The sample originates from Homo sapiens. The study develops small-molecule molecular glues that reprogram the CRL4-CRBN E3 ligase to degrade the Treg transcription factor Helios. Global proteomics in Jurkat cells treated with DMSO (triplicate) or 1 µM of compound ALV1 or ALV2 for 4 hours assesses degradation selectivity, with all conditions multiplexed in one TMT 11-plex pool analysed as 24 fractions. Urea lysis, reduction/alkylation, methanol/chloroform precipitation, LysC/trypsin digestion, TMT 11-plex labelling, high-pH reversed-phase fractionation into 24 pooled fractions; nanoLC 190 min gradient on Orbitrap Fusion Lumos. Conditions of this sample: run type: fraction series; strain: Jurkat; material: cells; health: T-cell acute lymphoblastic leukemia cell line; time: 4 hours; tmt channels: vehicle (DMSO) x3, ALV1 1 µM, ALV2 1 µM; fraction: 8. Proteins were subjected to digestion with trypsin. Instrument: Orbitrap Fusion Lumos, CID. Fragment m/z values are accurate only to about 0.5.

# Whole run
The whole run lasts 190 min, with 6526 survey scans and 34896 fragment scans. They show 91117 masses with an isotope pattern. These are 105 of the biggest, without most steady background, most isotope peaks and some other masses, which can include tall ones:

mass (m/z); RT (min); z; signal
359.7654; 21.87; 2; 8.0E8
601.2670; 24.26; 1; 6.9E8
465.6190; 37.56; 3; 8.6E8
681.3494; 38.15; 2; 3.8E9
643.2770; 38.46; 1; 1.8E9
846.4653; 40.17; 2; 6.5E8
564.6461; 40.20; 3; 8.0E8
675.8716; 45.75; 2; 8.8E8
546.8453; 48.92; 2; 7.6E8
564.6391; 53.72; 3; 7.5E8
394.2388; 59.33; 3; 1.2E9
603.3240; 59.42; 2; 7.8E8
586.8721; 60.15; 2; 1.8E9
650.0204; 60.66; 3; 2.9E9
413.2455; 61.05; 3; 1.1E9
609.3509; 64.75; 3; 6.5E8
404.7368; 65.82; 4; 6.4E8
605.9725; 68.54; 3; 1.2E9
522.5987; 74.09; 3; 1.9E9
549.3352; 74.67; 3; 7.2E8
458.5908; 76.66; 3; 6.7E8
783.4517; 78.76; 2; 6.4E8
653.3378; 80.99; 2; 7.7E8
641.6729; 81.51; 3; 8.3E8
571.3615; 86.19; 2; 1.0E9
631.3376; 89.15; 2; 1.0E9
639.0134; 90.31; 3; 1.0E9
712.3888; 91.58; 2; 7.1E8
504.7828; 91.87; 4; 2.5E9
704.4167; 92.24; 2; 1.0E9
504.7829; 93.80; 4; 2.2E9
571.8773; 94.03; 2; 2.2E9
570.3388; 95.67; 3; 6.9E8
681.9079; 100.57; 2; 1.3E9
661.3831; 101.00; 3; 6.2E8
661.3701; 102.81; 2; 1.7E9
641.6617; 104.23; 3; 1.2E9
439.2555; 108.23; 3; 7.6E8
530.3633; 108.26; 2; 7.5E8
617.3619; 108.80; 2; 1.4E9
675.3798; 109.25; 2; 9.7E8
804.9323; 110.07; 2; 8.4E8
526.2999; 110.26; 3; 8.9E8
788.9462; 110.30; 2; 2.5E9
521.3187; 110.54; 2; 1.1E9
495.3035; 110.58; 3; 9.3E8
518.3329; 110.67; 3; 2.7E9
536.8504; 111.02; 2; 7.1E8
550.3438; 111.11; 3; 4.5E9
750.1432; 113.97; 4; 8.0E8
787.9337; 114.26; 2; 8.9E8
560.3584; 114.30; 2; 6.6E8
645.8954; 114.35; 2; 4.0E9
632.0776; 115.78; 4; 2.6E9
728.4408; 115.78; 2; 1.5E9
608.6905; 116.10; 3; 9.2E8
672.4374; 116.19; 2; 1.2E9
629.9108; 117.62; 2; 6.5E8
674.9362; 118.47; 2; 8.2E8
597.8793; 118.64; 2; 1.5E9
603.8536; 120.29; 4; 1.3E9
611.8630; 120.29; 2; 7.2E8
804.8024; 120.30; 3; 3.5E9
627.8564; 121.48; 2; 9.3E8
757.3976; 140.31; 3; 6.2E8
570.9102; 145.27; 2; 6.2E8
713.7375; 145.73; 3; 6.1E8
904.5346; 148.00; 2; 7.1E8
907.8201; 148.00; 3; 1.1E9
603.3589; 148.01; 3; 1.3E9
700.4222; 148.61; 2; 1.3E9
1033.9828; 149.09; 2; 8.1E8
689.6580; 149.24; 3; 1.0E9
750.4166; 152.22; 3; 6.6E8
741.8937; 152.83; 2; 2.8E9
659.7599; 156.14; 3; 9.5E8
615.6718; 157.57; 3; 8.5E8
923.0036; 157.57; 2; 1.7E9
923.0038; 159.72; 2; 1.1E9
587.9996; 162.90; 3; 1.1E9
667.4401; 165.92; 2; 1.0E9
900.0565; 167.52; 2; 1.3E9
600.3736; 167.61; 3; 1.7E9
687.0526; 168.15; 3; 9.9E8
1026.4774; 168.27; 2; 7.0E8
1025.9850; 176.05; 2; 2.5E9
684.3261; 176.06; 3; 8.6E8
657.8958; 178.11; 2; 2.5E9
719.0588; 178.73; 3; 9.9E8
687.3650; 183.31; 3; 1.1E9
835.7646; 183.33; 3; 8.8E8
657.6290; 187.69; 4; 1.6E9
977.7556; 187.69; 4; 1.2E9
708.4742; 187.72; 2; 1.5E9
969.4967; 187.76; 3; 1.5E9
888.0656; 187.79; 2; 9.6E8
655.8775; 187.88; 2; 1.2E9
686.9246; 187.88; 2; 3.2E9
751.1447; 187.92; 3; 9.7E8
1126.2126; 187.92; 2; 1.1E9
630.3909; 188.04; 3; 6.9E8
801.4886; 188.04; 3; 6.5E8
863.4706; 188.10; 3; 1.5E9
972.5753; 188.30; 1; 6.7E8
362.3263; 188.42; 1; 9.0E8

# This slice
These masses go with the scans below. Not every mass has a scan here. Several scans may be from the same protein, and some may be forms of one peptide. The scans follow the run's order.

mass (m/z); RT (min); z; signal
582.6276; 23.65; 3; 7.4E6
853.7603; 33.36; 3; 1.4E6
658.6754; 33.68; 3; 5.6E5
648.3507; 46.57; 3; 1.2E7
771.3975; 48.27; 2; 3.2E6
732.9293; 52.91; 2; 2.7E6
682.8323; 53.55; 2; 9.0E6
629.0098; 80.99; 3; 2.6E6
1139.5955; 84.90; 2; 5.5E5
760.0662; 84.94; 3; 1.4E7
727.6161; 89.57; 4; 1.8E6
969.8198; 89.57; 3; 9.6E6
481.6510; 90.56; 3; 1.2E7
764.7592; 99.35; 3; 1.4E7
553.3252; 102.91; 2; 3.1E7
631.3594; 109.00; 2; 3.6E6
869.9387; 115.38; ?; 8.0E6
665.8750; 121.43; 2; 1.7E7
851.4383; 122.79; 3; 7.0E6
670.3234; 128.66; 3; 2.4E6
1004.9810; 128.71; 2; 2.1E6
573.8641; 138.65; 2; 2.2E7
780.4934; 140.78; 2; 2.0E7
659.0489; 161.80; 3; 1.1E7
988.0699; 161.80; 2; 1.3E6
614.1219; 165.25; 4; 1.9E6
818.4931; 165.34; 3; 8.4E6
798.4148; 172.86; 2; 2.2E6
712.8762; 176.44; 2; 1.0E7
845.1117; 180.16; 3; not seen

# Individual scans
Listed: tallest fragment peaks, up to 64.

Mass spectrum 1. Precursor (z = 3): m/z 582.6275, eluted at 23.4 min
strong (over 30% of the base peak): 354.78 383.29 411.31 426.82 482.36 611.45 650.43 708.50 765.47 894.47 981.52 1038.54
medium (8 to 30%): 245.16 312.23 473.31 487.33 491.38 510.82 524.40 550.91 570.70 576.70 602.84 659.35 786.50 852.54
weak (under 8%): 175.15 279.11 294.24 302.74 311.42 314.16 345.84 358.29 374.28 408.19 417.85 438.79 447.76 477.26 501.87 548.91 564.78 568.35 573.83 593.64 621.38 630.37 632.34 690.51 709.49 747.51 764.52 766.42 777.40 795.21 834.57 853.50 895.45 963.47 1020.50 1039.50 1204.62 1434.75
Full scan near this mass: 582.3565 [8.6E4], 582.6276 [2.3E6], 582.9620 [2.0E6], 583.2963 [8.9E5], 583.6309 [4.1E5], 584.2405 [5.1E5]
Assignments:
y1 +R	175.15
y2 +H	312.23
y3 +V	411.31
y4 +I	524.40
y5 +S	611.45
y6 +P	708.50
y6^2	354.78
y7^2 +G	383.29
y8 +S	852.54
y8^2	426.82
y10^2 +DE	548.91
y11^2 +Y	630.37
b1 +[TMT6plex]-Q	358.29
b2 +E	487.33
b3 +Y	650.43
b5 +DE	894.47
b7 +SG	1038.54
b8^2 +P	568.35
b11 +SIV	1434.75
b12^2 +H	786.50
y2-H2O	294.24
y6-H2O	690.51
y6-H2O^2	345.84
y8-H2O	834.57
y8-H2O^2	417.85
y11-H2O^2	621.38
b3-H2O	632.34
b7-H2O	1020.50
b7-H2O^2	510.82
b9-H2O	1204.62
b9-H2O^2	602.84
b10-H2O^2	659.35
b12-H2O^2	777.40
b6-H2O^2 or y9-H2O^2	482.36
y9^2 or b6^2	491.38
y7 or b4	765.47
b6 or y9	981.52
p-H2O^3	576.70
y6 13C	709.49
y8 13C	853.50
b5 13C	895.45
b7 13C	1039.50
Leading candidate: [TMT6plex]-QEYDESGPSIVHR (99%)
Protein: Actin, cytoplasmic 1 (ACTB, P60709) (or a close relative)

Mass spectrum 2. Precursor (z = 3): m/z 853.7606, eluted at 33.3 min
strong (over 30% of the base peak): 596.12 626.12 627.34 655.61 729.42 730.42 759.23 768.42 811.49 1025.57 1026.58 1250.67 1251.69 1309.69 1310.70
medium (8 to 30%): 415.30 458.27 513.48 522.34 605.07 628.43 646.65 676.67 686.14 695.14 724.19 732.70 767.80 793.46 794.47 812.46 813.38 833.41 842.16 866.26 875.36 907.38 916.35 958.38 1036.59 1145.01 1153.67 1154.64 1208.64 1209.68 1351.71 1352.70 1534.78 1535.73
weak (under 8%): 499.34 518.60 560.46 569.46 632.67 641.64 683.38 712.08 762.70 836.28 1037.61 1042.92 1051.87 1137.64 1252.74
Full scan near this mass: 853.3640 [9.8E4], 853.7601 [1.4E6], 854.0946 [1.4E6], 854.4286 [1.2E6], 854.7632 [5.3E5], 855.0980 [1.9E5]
Assignments:
y4	458.27
y7 +PSS	729.42
y10 +PAQ	1025.57
y10^2	513.48
y12 +GA	1153.67
y13 +P	1250.67
y13^2	626.12
y14 +T	1351.71
y14^2	676.67
y15^2 +A	712.08
y16^2 +T	762.70
y19^2 +PGA	875.36
b3 +[TMT6plex]-GGA	415.30
b7	811.49
b10 +PGA	1036.59
b11 +T	1137.64
b11^2	569.46
b12 +A	1208.64
b12^2	605.07
b13 +T	1309.69
b13^2	655.61
b15^2 +PG	732.70
b16 +A	1534.78
b16^2	767.80
b19^2 +PAQ	916.35
b22^2 +PSS	1051.87
b7-H2O	793.46
b13-H2O^2	646.65
b14-H2O^2	695.14
b16-H2O^2	759.23
y7 13C	730.42
b7-H2O 13C	794.47
b7 13C	812.46
y10 13C	1026.58
b10 13C	1037.61
y12 13C	1154.64
b12 13C	1209.68
b13 13C	1310.70
Leading candidate: [TMT6plex]-GGAPDPSPGATATPGAPAQPSSPDAR (99%)
Protein: Zinc finger and BTB domain-containing protein 7A (ZBTB7A, O95365)

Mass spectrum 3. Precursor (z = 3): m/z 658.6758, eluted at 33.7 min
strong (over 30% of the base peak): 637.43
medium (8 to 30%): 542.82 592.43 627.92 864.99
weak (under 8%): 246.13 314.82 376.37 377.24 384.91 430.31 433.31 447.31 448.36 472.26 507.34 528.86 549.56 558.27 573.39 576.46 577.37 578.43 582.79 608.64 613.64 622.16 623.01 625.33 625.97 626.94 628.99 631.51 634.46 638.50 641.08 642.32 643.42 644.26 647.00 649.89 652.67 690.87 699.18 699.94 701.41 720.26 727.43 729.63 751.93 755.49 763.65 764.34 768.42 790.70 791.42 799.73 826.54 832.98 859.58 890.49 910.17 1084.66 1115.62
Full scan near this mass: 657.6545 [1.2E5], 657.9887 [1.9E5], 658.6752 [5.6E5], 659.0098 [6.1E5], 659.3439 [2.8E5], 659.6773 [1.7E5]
Assignments:
y2 +AR	246.13
y4 +PE	472.26
y5 +T	573.39
y6 +M[Oxidation]	720.26
y8 +VA	890.49
y11^2 +PGA	558.27
b8	1084.66
b8^2	542.82
b9^2 +V	592.43
b10^2 +A	627.92
b11^2 +M[Oxidation]	701.41
b12^2 +T	751.93
b14^2 +PE	864.99
Leading candidate: [TMT6plex]-RLEAC[Carbamidomethyl]PGAVAM[Oxidation]TPEAR (99%)
Protein: Cysteine-rich protein 2-binding protein (KAT14, Q9H8E8)

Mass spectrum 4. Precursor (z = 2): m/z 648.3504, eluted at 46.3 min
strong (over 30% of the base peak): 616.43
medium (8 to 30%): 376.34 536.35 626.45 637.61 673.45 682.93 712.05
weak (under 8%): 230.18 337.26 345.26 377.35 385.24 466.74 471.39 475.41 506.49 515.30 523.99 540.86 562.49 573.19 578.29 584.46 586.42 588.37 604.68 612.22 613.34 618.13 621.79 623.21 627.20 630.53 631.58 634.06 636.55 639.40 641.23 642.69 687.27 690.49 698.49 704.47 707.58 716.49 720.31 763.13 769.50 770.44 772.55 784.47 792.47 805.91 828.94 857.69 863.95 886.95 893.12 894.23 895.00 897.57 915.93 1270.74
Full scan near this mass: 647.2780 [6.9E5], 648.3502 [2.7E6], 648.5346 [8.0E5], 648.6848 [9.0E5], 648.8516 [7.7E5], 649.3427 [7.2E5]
Assignments: nothing assigned
Leading candidate: unassigned

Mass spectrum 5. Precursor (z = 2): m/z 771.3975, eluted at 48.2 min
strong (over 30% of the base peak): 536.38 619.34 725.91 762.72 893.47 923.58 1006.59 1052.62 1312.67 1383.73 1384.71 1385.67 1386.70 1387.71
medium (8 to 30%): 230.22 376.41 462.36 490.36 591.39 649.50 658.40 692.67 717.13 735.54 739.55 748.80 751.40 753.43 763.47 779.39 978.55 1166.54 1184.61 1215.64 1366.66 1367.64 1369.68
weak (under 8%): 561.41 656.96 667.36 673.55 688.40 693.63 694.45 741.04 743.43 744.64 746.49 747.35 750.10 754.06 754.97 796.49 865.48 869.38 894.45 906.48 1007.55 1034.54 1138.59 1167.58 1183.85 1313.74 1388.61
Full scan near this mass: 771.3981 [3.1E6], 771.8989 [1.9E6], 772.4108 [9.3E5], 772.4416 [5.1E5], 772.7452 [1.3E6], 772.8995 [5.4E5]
Assignments:
y1 +K[TMT6plex]	376.41
y2 +C[Carbamidomethyl]	536.38
y3 +I	649.50
y4 +N	763.47
y5 +C[Carbamidomethyl]	923.58
y6 +E	1052.62
y7 +Y	1215.64
b2 +[TMT6plex]-PY	490.36
b3 +E	619.34
b4 +C[Carbamidomethyl]	779.39
b5 +N	893.47
b6 +I	1006.59
b7 +C[Carbamidomethyl]	1166.54
y4-NH3	746.49
y5-NH3	906.48
y6-H2O	1034.54
a2	462.36
a3	591.39
a4	751.40
a5	865.48
a6	978.55
a7	1138.59
p-H2O^2	762.72
b5 13C	894.45
b6 13C	1007.55
b7 13C	1167.58
Leading candidate: [TMT6plex]-PYEC[Carbamidomethyl]NIC[Carbamidomethyl]K[TMT6plex] (99%)
Protein: Zinc finger and BTB domain-containing protein 7A (ZBTB7A, O95365)

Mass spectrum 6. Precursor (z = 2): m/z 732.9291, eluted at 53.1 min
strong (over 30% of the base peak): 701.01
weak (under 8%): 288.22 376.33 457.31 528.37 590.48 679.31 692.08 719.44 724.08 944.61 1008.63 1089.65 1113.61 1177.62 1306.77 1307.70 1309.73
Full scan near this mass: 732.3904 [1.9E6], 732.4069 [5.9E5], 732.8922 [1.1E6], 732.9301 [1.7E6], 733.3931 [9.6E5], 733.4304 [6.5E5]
Assignments:
y1 +K[TMT6plex]	376.33
y3 +TL	590.48
b3 +[TMT6plex]-GAV	457.31
b4 +A	528.37
p-H2O^2	724.08
Leading candidate: [TMT6plex]-GAVAM[Oxidation]AETLK[TMT6plex] (99%)
Protein: Ran GTPase-activating protein 1 (RANGAP1, P46060)

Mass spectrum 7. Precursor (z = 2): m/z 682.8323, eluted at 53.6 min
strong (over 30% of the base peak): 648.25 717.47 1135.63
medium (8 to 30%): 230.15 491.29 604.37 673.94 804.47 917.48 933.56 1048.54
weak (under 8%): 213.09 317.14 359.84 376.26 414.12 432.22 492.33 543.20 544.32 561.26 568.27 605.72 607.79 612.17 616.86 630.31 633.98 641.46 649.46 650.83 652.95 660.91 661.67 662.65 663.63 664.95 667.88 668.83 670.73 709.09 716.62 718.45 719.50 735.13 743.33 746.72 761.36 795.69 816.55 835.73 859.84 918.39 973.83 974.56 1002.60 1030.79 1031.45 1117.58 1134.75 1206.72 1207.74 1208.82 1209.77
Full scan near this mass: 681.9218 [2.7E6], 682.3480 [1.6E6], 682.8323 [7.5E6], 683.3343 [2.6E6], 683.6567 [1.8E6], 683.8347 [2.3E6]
Assignments:
y2 +PN	230.15
y3 +S	317.14
y4 +D	432.22
y5 +E	561.26
y6 +S	648.25
y7 +I	761.36
b2 +[TMT6plex]-C[Carbamidomethyl]T	491.29
b3 +L	604.37
b4 +I	717.47
b5 +S	804.47
b6 +E	933.56
b7 +D	1048.54
b8 +S	1135.63
y4-H2O	414.12
y6-H2O	630.31
b8-H2O	1117.58
p-H2O^2	673.94
b2 13C	492.33
b4 13C	718.45
Leading candidate: [TMT6plex]-C[Carbamidomethyl]TLISEDSPN (99%)
Protein: Octanoyl-[acyl-carrier-protein]:protein N-octanoyltransferase LIPT2, mitochondrial (LIPT2, A6NK58)

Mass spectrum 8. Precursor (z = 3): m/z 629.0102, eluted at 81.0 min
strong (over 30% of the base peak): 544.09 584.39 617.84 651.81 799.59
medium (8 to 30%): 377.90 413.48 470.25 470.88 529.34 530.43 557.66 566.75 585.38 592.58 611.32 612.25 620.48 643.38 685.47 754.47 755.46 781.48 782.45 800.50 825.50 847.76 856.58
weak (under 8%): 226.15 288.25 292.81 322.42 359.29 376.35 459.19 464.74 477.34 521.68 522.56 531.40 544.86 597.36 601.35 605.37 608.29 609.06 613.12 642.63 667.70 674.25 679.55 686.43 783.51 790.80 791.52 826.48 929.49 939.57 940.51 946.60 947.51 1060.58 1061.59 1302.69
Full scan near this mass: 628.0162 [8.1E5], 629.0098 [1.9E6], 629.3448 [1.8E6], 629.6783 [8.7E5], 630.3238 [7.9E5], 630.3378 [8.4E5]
Assignments:
y2 +LR	288.25
y3 +A	359.29
y5 +PQ	584.39
y5^2	292.81
y6 +T	685.47
y8 +FN	946.60
y9 +N	1060.58
y10^2 +A	566.75
b3 +[TMT6plex]-VAE	529.34
b5 +PQ	754.47
b5^2	377.90
b6 +A	825.50
b6^2	413.48
b7 +N	939.57
b8^2 +F	544.09
b10^2 +NT	651.81
y7-H2O	781.48
y7-NH3	782.45
y8-NH3	929.49
y8-H2O^2	464.74
b7^2 or y4-NH3	470.25
b13^2 or y7	799.59
y6 13C	686.43
y7-NH3 13C	783.51
y8 13C	947.51
Leading candidate: [TMT6plex]-VAEPQANFNTPQALR (99%)
Protein: YY1-associated protein 1 (YY1AP1, Q9H869)

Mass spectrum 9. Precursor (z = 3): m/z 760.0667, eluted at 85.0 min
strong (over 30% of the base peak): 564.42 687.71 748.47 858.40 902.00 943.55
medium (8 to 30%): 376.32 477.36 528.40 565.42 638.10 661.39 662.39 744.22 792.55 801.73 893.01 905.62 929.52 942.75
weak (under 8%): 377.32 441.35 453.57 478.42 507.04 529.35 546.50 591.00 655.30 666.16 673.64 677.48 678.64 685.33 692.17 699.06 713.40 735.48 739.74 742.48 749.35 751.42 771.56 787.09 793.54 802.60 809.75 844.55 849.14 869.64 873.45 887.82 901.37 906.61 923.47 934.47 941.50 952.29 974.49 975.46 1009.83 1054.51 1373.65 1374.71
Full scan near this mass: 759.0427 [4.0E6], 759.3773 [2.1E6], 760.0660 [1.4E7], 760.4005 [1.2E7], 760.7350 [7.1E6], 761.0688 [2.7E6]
Assignments:
y1 +K[TMT6plex]	376.32
y2 +T	477.36
y3 +S	564.42
y4 +L	677.48
y5 +D	792.55
y6 +L	905.62
b4	661.39
b7 +PSE	974.49
b10^2 +QDG	638.10
b11 +V	1373.65
b11^2	687.71
b12^2 +L	744.22
b13^2 +D	801.73
b14^2 +L	858.40
y1 13C	377.32
y2 13C	478.42
y3 13C	565.42
b4 13C	662.39
y5 13C	793.54
b7 13C	975.46
Leading candidate: [TMT6plex]-SQSEPSEQDGVLDLSTK[TMT6plex] (99%)
Protein: Isoform 3 of Ligand-dependent corepressor (LCOR, Q96JN0-3) (or a close relative)

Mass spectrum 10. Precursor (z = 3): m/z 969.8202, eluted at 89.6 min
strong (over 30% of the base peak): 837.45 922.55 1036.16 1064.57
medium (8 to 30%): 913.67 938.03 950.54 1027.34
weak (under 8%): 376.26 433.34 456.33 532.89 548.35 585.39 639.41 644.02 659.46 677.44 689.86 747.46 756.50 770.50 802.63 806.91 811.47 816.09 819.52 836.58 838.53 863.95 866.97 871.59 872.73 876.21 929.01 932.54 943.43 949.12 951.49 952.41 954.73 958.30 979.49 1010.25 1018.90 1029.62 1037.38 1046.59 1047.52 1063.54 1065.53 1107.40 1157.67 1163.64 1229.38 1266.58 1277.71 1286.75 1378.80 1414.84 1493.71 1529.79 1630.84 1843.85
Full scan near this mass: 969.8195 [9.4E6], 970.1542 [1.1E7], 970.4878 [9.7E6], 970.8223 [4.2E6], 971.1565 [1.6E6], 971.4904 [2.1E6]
Assignments:
y1 +K[TMT6plex]	376.26
y2 +G	433.34
y3 +D	548.35
y4 +E	677.44
y5 +C[Carbamidomethyl]	837.45
y6 +I	950.54
y7 +N	1064.57
y8 +V	1163.64
y9 +N	1277.71
y9^2	639.41
y11 +DT	1493.71
y12^2 +Q	811.47
y13^2 +E	876.21
y16^2 +TGQ	1018.90
b2 +[TMT6plex]-IL	456.33
b3 +E	585.39
b5 +GQ	770.50
b6 +T	871.59
b8 +TG	1029.62
b9 +Q	1157.67
b10 +E	1286.75
b11 +Q	1414.84
b12 +D	1529.79
b13 +T	1630.84
b13^2	816.09
b15 +NV	1843.85
b15^2	922.55
b17^2 +NI	1036.16
y5-H2O	819.52
y7-NH3	1047.52
b13-H2O^2	806.91
b14-H2O^2	863.95
b15-H2O^2	913.67
b17-H2O^2	1027.34
y5 13C	838.53
b6 13C	872.73
y6 13C	951.49
y7 13C	1065.53
Leading candidate: [TMT6plex]-ILEGQTTGQEQDTNVNIC[Carbamidomethyl]EDGK[TMT6plex] (99%)
Protein: Isoform 3 of Ligand-dependent corepressor (LCOR, Q96JN0-3)

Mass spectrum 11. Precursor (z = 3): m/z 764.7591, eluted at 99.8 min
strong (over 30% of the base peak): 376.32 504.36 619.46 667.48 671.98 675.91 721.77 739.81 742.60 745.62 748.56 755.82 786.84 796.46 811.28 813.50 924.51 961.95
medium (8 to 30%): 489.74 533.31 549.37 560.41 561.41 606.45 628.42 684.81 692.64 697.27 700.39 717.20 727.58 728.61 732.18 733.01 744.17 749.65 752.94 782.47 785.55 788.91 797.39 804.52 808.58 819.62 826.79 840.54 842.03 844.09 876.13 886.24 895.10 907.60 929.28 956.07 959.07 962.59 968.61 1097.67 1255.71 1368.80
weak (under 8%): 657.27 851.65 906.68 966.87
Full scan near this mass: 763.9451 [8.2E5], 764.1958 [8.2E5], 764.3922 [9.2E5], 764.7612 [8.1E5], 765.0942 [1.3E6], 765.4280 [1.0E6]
Assignments:
y1 +K[TMT6plex]	376.32
y2 +Q	504.36
y3 +Y	667.48
y4 +E	796.46
y5 +Q	924.51
b5	840.54
b6 +Q	968.61
b7 +E	1097.67
b7^2	549.37
b9 +GT	1255.71
b9^2	628.42
b10 +L	1368.80
b10^2	684.81
b12^2 +QE	813.50
b13^2 +Y	895.10
y5-H2O	906.68
b9-H2O^2	619.46
b10-H2O^2	675.91
b12-H2O^2	804.52
b13-H2O^2	886.24
b14^2 or y14-H2O^2	959.07
y4 13C	797.39
Leading candidate: [TMT6plex]-QLQQLQEGTLQEYQK[TMT6plex] (99%)
Protein: Sin3 histone deacetylase corepressor complex component SDS3 (SUDS3, Q9H7L9)

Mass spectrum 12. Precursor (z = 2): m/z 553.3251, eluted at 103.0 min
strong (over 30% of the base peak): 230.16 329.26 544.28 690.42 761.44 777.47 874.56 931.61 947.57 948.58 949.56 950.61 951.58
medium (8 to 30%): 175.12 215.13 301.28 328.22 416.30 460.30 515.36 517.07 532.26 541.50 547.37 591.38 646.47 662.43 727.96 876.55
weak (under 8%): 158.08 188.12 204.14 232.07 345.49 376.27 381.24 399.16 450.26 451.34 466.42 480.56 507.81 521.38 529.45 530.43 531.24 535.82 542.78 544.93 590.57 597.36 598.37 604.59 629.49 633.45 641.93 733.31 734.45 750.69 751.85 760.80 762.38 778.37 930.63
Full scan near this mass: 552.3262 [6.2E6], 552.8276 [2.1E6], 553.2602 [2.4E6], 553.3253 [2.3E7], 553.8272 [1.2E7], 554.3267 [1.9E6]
Assignments:
y1 +R	175.12
y2 +G	232.07
y4 +AL	416.30
y5 +V	515.36
y6 +M	646.47
y7 +M	777.47
b1 +[TMT6plex]-V	329.26
b2 +M	460.30
b3 +M	591.38
b4 +V	690.42
b5 +A	761.44
b6 +L	874.56
b7 +G	931.61
y1-NH3	158.08
y2-NH3	215.13
y3-NH3	328.22
a1	301.28
a4	662.43
p-H2O^2	544.28
b5 13C	762.38
y7 13C	778.37
Leading candidate: [TMT6plex]-VMMVALGR (99%)
Protein: mRNA turnover protein 4 homolog (MRTO4, Q9UKD2)

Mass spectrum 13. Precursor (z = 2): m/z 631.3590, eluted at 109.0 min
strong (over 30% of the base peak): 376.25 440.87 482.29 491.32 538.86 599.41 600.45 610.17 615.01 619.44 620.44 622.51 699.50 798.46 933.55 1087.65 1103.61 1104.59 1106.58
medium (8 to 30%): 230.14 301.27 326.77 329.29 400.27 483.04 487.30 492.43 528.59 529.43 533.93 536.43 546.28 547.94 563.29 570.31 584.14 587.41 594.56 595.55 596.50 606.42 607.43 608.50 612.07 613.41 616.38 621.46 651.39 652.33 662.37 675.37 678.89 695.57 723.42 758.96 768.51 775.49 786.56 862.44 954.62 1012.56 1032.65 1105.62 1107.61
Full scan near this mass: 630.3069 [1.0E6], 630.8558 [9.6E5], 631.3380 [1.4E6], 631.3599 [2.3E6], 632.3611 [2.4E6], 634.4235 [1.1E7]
Assignments:
y4	563.29
y5 +V	662.37
y6 +L	775.49
y7 +S	862.44
y8 +A	933.55
b1 +[TMT6plex]-V	329.29
b2 +A	400.27
b3 +S	487.30
b5 +LV	699.50
b6 +S	786.56
b8 +WD	1087.65
y4-NH3	546.28
b6-H2O	768.51
b7-H2O	954.62
a1	301.27
p-H2O^2	622.51
Leading candidate: [TMT6plex]-VASLVSWDR (99%)
Protein: Fanconi-associated nuclease 1 (FAN1, Q9Y2M0)

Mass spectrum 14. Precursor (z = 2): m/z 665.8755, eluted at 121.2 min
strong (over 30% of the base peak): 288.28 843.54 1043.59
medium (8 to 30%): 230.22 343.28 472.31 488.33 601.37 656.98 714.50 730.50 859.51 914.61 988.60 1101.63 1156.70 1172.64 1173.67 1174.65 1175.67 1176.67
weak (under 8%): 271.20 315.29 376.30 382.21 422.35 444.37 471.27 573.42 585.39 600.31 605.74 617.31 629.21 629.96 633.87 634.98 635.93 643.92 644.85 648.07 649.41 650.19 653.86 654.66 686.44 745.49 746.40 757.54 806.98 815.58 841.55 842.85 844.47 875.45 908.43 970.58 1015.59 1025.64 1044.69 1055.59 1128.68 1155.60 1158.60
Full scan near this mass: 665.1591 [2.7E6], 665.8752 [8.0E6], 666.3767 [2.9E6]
Assignments:
y2 +LR	288.28
y4 +AE	488.33
y5 +E	617.31
y6 +L	730.50
y7 +E	859.51
y8 +E	988.60
b1 +[TMT6plex]-I	343.28
b2 +E	472.31
b3 +E	601.37
b4 +L	714.50
b5 +E	843.54
b6 +A	914.61
b7 +E	1043.59
b8 +L	1156.70
y2-NH3	271.20
y7-H2O	841.55
y8-H2O	970.58
b7-H2O	1025.64
a1	315.29
a2	444.37
a3	573.42
a5	815.58
a7	1015.59
p-H2O^2	656.98
b5 13C	844.47
b7 13C	1044.69
Leading candidate: [TMT6plex]-IEELEAELR (95%)
Protein: Homer protein homolog 2 (HOMER2, Q9NSB8)

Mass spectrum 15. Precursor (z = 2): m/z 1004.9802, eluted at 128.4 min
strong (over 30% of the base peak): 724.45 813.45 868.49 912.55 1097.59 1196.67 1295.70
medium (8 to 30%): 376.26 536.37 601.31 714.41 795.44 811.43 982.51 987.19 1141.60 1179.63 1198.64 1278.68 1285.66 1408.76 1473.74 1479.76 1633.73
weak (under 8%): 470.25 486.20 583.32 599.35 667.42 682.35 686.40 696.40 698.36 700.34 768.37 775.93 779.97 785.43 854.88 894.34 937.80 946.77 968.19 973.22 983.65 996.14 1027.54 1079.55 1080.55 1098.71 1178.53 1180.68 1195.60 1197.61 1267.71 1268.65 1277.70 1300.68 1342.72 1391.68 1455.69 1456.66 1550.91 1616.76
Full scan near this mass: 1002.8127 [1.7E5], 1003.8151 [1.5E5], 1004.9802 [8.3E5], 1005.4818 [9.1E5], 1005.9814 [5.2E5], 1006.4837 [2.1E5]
Assignments:
y1 +K[TMT6plex]	376.26
y2 +C[Carbamidomethyl]	536.37
y3 +M	667.42
y4 +G	724.45
y5 +S	811.43
y6 +G	868.49
y7 +N	982.51
y8 +D	1097.59
y9 +V	1196.67
y10 +V	1295.70
y11 +L	1408.76
y12 +A	1479.76
y13 +A	1550.91
y13^2	775.93
b6	601.31
b7 +L	714.41
b8 +V	813.45
b9 +V	912.55
b10 +D	1027.54
b11 +N	1141.60
b12 +G	1198.64
b13 +S	1285.66
b14 +G	1342.72
b15 +M	1473.74
b16 +C[Carbamidomethyl]	1633.73
y8-H2O	1079.55
y8-NH3	1080.55
y9-H2O	1178.53
y9-NH3	1179.63
y10-H2O	1277.70
y10-NH3	1278.68
y11-NH3	1391.68
b6-H2O	583.32
b7-H2O	696.40
b8-H2O	795.44
b13-H2O	1267.71
b13-NH3	1268.65
b15-H2O	1455.69
b16-NH3	1616.76
a7	686.40
a8	785.43
p-H2O^2	996.14
y7 13C	983.65
y8 13C	1098.71
y9 13C	1197.61
Leading candidate: DDDIAALVVDNGSGMC[Carbamidomethyl]K[TMT6plex] (99%)
Protein: Actin, cytoplasmic 1 (ACTB, P60709)

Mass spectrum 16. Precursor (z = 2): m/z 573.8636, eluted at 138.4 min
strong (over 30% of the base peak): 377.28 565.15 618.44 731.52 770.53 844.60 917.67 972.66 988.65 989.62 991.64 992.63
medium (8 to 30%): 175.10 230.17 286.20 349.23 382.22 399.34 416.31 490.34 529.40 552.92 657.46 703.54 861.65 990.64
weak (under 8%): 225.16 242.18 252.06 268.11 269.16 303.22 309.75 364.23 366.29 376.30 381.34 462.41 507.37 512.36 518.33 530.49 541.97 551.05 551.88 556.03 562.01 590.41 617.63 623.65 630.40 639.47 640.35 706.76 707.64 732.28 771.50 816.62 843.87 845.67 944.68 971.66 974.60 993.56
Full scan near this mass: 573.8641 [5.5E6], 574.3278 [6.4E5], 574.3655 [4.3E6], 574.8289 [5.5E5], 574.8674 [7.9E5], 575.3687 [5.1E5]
Assignments:
y1 +R	175.10
y2 +Q	303.22
y3 +L	416.31
y4 +I	529.40
y5 +Q	657.46
y6 +L	770.53
b1 +[TMT6plex]-F	377.28
b2 +L	490.34
b3 +Q	618.44
b4 +I	731.52
b5 +L	844.60
b6 +Q	972.66
y2-NH3	286.20
y3-NH3	399.34
y4-NH3	512.36
y5-H2O	639.47
y5-NH3	640.35
a1	349.23
a2	462.41
a3	590.41
a4	703.54
a5	816.62
a6	944.68
p-H2O^2	565.15
y4 13C	530.49
y6 13C	771.50
b5 13C	845.67
Leading candidate: [TMT6plex]-FLQILQR (99%)
Protein: HAUS augmin-like complex subunit 6 (HAUS6, Q7Z4H7)

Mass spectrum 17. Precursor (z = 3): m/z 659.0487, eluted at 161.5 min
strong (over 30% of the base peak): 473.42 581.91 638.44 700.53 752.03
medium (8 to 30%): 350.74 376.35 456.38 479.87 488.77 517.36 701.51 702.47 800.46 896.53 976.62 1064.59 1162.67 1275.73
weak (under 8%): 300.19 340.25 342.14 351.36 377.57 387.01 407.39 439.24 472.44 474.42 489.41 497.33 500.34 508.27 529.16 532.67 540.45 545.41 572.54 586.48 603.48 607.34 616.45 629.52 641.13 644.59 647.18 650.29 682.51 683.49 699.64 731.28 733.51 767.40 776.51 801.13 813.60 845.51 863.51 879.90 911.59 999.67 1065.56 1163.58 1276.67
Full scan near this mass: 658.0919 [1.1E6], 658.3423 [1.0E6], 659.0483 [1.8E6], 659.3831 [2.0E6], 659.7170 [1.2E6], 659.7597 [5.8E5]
Assignments:
y1 +K[TMT6plex]	376.35
y2 +L	489.41
y3 +N	603.48
y4 +P	700.53
y4^2	350.74
y5 +L	813.60
y5^2	407.39
y7 +GE	999.67
y7^2	500.34
b3 +[TMT6plex]-TTI	545.41
b4 +A	616.45
b5 +C[Carbamidomethyl]	776.51
b6 +S	863.51
b7 +L	976.62
b7^2	488.77
b9 +GE	1162.67
b9^2	581.91
b10 +L	1275.73
b10^2	638.44
b13^2 +PNL	800.46
y2-NH3	472.44
y3-NH3	586.48
y4-H2O	682.51
y4-NH3	683.49
b6-H2O	845.51
b7-H2O^2	479.87
b8^2 or a3	517.36
y4 13C	701.51
b9 13C	1163.58
b10 13C	1276.67
Leading candidate: [TMT6plex]-TTIAC[Carbamidomethyl]SLGELPNLK[TMT6plex] (99%)
Protein: HAUS augmin-like complex subunit 6 (HAUS6, Q7Z4H7)

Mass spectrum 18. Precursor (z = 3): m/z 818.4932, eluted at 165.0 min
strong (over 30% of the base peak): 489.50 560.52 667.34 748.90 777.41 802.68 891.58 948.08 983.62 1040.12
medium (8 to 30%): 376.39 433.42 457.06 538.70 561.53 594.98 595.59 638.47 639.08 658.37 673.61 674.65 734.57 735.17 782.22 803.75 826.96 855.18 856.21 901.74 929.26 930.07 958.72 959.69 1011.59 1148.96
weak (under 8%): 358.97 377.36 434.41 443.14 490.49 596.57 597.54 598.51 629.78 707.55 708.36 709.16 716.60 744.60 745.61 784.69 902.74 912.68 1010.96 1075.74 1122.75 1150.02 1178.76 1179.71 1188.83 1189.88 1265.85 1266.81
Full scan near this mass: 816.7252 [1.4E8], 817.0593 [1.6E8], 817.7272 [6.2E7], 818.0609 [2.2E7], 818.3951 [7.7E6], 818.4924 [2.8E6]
Assignments:
y1 +K[TMT6plex]	376.39
y2 +I	489.50
y3 +A	560.52
y4 +L	673.61
y5 +E	802.68
y6 +V	901.74
y7 +G	958.72
y9 +GY	1178.76
y10 +S	1265.85
b2 +[TMT6plex]-K[TMT6plex]E	716.60
b2^2	358.97
b4 +PV	912.68
b4^2	457.06
b5 +Y	1075.74
b5^2	538.70
b6 +L	1188.83
b6^2	594.98
b7^2 +S	638.47
b8^2 +G	667.34
b9^2 +Y	748.90
b10^2 +G	777.41
b11^2 +V	826.96
y5-H2O	784.69
y1 13C	377.36
y2 13C	490.49
y4 13C	674.65
y5 13C	803.75
y6 13C	902.74
y7 13C	959.69
Leading candidate: [TMT6plex]-K[TMT6plex]EPVYLSGYGVELAIK[TMT6plex] (99%)
Protein: UDP-glucose:glycoprotein glucosyltransferase 1 (UGGT1, Q9NYU2)

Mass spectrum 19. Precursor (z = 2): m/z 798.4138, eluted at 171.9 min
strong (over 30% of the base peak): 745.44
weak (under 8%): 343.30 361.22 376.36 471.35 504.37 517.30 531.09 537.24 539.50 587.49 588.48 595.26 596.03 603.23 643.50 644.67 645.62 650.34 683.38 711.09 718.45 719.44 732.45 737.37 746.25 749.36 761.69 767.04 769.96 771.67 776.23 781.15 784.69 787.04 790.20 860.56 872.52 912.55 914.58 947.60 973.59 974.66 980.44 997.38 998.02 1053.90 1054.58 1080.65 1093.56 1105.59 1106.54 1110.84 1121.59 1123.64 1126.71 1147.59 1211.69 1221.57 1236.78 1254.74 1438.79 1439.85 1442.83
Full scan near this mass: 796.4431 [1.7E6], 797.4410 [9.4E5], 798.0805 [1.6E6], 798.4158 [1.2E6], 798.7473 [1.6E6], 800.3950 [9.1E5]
Assignments: nothing assigned
Leading candidate: unidentified

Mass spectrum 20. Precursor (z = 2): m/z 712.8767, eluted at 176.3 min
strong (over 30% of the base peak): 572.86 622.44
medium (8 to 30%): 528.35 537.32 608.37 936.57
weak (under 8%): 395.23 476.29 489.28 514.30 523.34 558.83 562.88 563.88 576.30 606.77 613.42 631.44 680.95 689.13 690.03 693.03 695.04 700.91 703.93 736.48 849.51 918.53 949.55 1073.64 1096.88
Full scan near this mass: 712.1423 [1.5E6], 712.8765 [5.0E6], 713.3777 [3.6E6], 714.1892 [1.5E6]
Assignments:
y4	489.28
y5 +S	576.30
b2 +[TMT6plex]-MD	476.29
b4 +FI	736.48
b5 +L	849.51
b6 +S	936.57
b7 +H	1073.64
b7^2	537.32
b8^2 +A	572.86
b9^2 +V	622.44
b6-H2O	918.53
b7-H2O^2	528.35
p-H2O^2	703.93
Leading candidate: [TMT6plex]-MDFILSHAVY (99%)
Protein: UDP-glucose:glycoprotein glucosyltransferase 1 (UGGT1, Q9NYU2)

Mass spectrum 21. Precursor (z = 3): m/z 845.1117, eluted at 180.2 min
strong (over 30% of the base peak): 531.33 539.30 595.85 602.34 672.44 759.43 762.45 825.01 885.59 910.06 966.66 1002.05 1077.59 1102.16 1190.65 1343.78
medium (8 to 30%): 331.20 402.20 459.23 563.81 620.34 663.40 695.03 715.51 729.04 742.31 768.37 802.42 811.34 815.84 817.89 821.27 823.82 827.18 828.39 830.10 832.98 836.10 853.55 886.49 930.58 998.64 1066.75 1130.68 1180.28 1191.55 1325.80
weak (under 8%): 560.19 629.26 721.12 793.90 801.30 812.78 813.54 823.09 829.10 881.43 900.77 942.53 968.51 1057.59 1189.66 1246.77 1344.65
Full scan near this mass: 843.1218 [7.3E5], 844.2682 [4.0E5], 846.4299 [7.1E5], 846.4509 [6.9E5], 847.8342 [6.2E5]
Assignments:
y4	402.20
y5 +E	531.33
y6 +A	602.34
y7 +L	715.51
y9 +GL	885.59
y10 +I	998.64
y12 +TM[Oxidation]	1246.77
y13 +P	1343.78
y13^2	672.44
y14^2 +L	729.04
y15^2 +M[Oxidation]	802.42
b2 +[TMT6plex]-TQ	459.23
b5 +TSD	762.45
b7 +PA	930.58
b8 +M[Oxidation]	1077.59
b8^2	539.30
b9 +L	1190.65
b9^2	595.85
b11^2 +PT	695.03
b12^2 +M[Oxidation]	768.37
b13^2 +I	825.01
b14^2 +G	853.55
b15^2 +L	910.06
b16^2 +L	966.66
b17^2 +A	1002.05
b18^2 +E	1066.75
b20^2 +AG	1130.68
b21^2 +V	1180.28
y13-H2O	1325.80
y13-H2O^2	663.40
y16-H2O^2	829.10
b12-H2O^2	759.43
b18-H2O^2	1057.59
y3 or b1	331.20
y21^2 or b19^2	1102.16
b9 13C	1191.55
y13 13C	1344.65
Leading candidate: [TMT6plex]-TQTSDPAM[Oxidation]LPTM[Oxidation]IGLLAEAGVR (99%)
Protein: D-3-phosphoglycerate dehydrogenase (PHGDH, O43175)

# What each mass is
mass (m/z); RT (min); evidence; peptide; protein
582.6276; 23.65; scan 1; [TMT6plex]-QEYDESGPSIVHR; ACTB (or a close relative)
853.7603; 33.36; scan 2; [TMT6plex]-GGAPDPSPGATATPGAPAQPSSPDAR; ZBTB7A
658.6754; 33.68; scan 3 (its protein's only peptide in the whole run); [TMT6plex]-RLEAC[Carbamidomethyl]PGAVAM[Oxidation]TPEAR; KAT14 (rests on one peptide)
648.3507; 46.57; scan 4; unassigned; -
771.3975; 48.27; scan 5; [TMT6plex]-PYEC[Carbamidomethyl]NIC[Carbamidomethyl]K[TMT6plex]; ZBTB7A
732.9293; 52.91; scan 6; [TMT6plex]-GAVAM[Oxidation]AETLK[TMT6plex]; RANGAP1
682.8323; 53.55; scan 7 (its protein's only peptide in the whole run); [TMT6plex]-C[Carbamidomethyl]TLISEDSPN; LIPT2 (rests on one peptide)
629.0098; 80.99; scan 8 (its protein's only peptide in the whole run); [TMT6plex]-VAEPQANFNTPQALR; YY1AP1 (rests on one peptide)
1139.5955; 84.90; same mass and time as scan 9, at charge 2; [TMT6plex]-SQSEPSEQDGVLDLSTK[TMT6plex]; LCOR (or a close relative)
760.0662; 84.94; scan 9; [TMT6plex]-SQSEPSEQDGVLDLSTK[TMT6plex]; LCOR (or a close relative)
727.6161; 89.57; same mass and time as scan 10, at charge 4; [TMT6plex]-ILEGQTTGQEQDTNVNIC[Carbamidomethyl]EDGK[TMT6plex]; LCOR
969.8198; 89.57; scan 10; [TMT6plex]-ILEGQTTGQEQDTNVNIC[Carbamidomethyl]EDGK[TMT6plex]; LCOR
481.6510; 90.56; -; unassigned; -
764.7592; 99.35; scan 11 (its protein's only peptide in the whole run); [TMT6plex]-QLQQLQEGTLQEYQK[TMT6plex]; SUDS3 (rests on one peptide)
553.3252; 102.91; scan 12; [TMT6plex]-VMMVALGR; MRTO4
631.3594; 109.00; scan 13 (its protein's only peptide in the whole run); [TMT6plex]-VASLVSWDR; FAN1 (rests on one peptide)
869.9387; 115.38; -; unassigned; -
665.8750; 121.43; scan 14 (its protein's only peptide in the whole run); [TMT6plex]-IEELEAELR; HOMER2 (rests on one peptide)
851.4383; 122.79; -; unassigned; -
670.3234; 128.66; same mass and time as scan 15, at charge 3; DDDIAALVVDNGSGMC[Carbamidomethyl]K[TMT6plex]; ACTB
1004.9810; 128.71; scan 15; DDDIAALVVDNGSGMC[Carbamidomethyl]K[TMT6plex]; ACTB
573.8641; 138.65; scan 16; [TMT6plex]-FLQILQR; HAUS6
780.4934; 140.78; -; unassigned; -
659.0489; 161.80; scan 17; [TMT6plex]-TTIAC[Carbamidomethyl]SLGELPNLK[TMT6plex]; HAUS6
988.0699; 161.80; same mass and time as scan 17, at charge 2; [TMT6plex]-TTIAC[Carbamidomethyl]SLGELPNLK[TMT6plex]; HAUS6
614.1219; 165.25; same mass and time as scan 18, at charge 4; [TMT6plex]-K[TMT6plex]EPVYLSGYGVELAIK[TMT6plex]; UGGT1
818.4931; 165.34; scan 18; [TMT6plex]-K[TMT6plex]EPVYLSGYGVELAIK[TMT6plex]; UGGT1
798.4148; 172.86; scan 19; unassigned; -
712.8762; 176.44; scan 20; [TMT6plex]-MDFILSHAVY; UGGT1
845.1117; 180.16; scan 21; [TMT6plex]-TQTSDPAM[Oxidation]LPTM[Oxidation]IGLLAEAGVR; PHGDH

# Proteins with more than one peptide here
- Scans 1 and 15: 2 peptides of Actin, cytoplasmic 1 (ACTB, P60709). These scans cover residues 2-18 and 360-372 of its 375 residues. 1 of the peptides could also come from a close relative.
- Scans 2 and 5: 2 peptides of Zinc finger and BTB domain-containing protein 7A (ZBTB7A, O95365). These scans cover residues 409-416 and 505-530 of its 584 residues.
- Scans 9 and 10: 2 peptides of Isoform 3 of Ligand-dependent corepressor (LCOR, Q96JN0-3). These scans cover residues 72-88 and 287-308 of its 1557 residues. 1 of the peptides could also come from a close relative.
- Scans 16 and 17: 2 peptides of HAUS augmin-like complex subunit 6 (HAUS6, Q7Z4H7). These scans cover residues 176-182 and 922-935 of its 955 residues.
- Scans 18 and 20: 2 peptides of UDP-glucose:glycoprotein glucosyltransferase 1 (UGGT1, Q9NYU2). These scans cover residues 236-251 and 870-879 of its 1555 residues.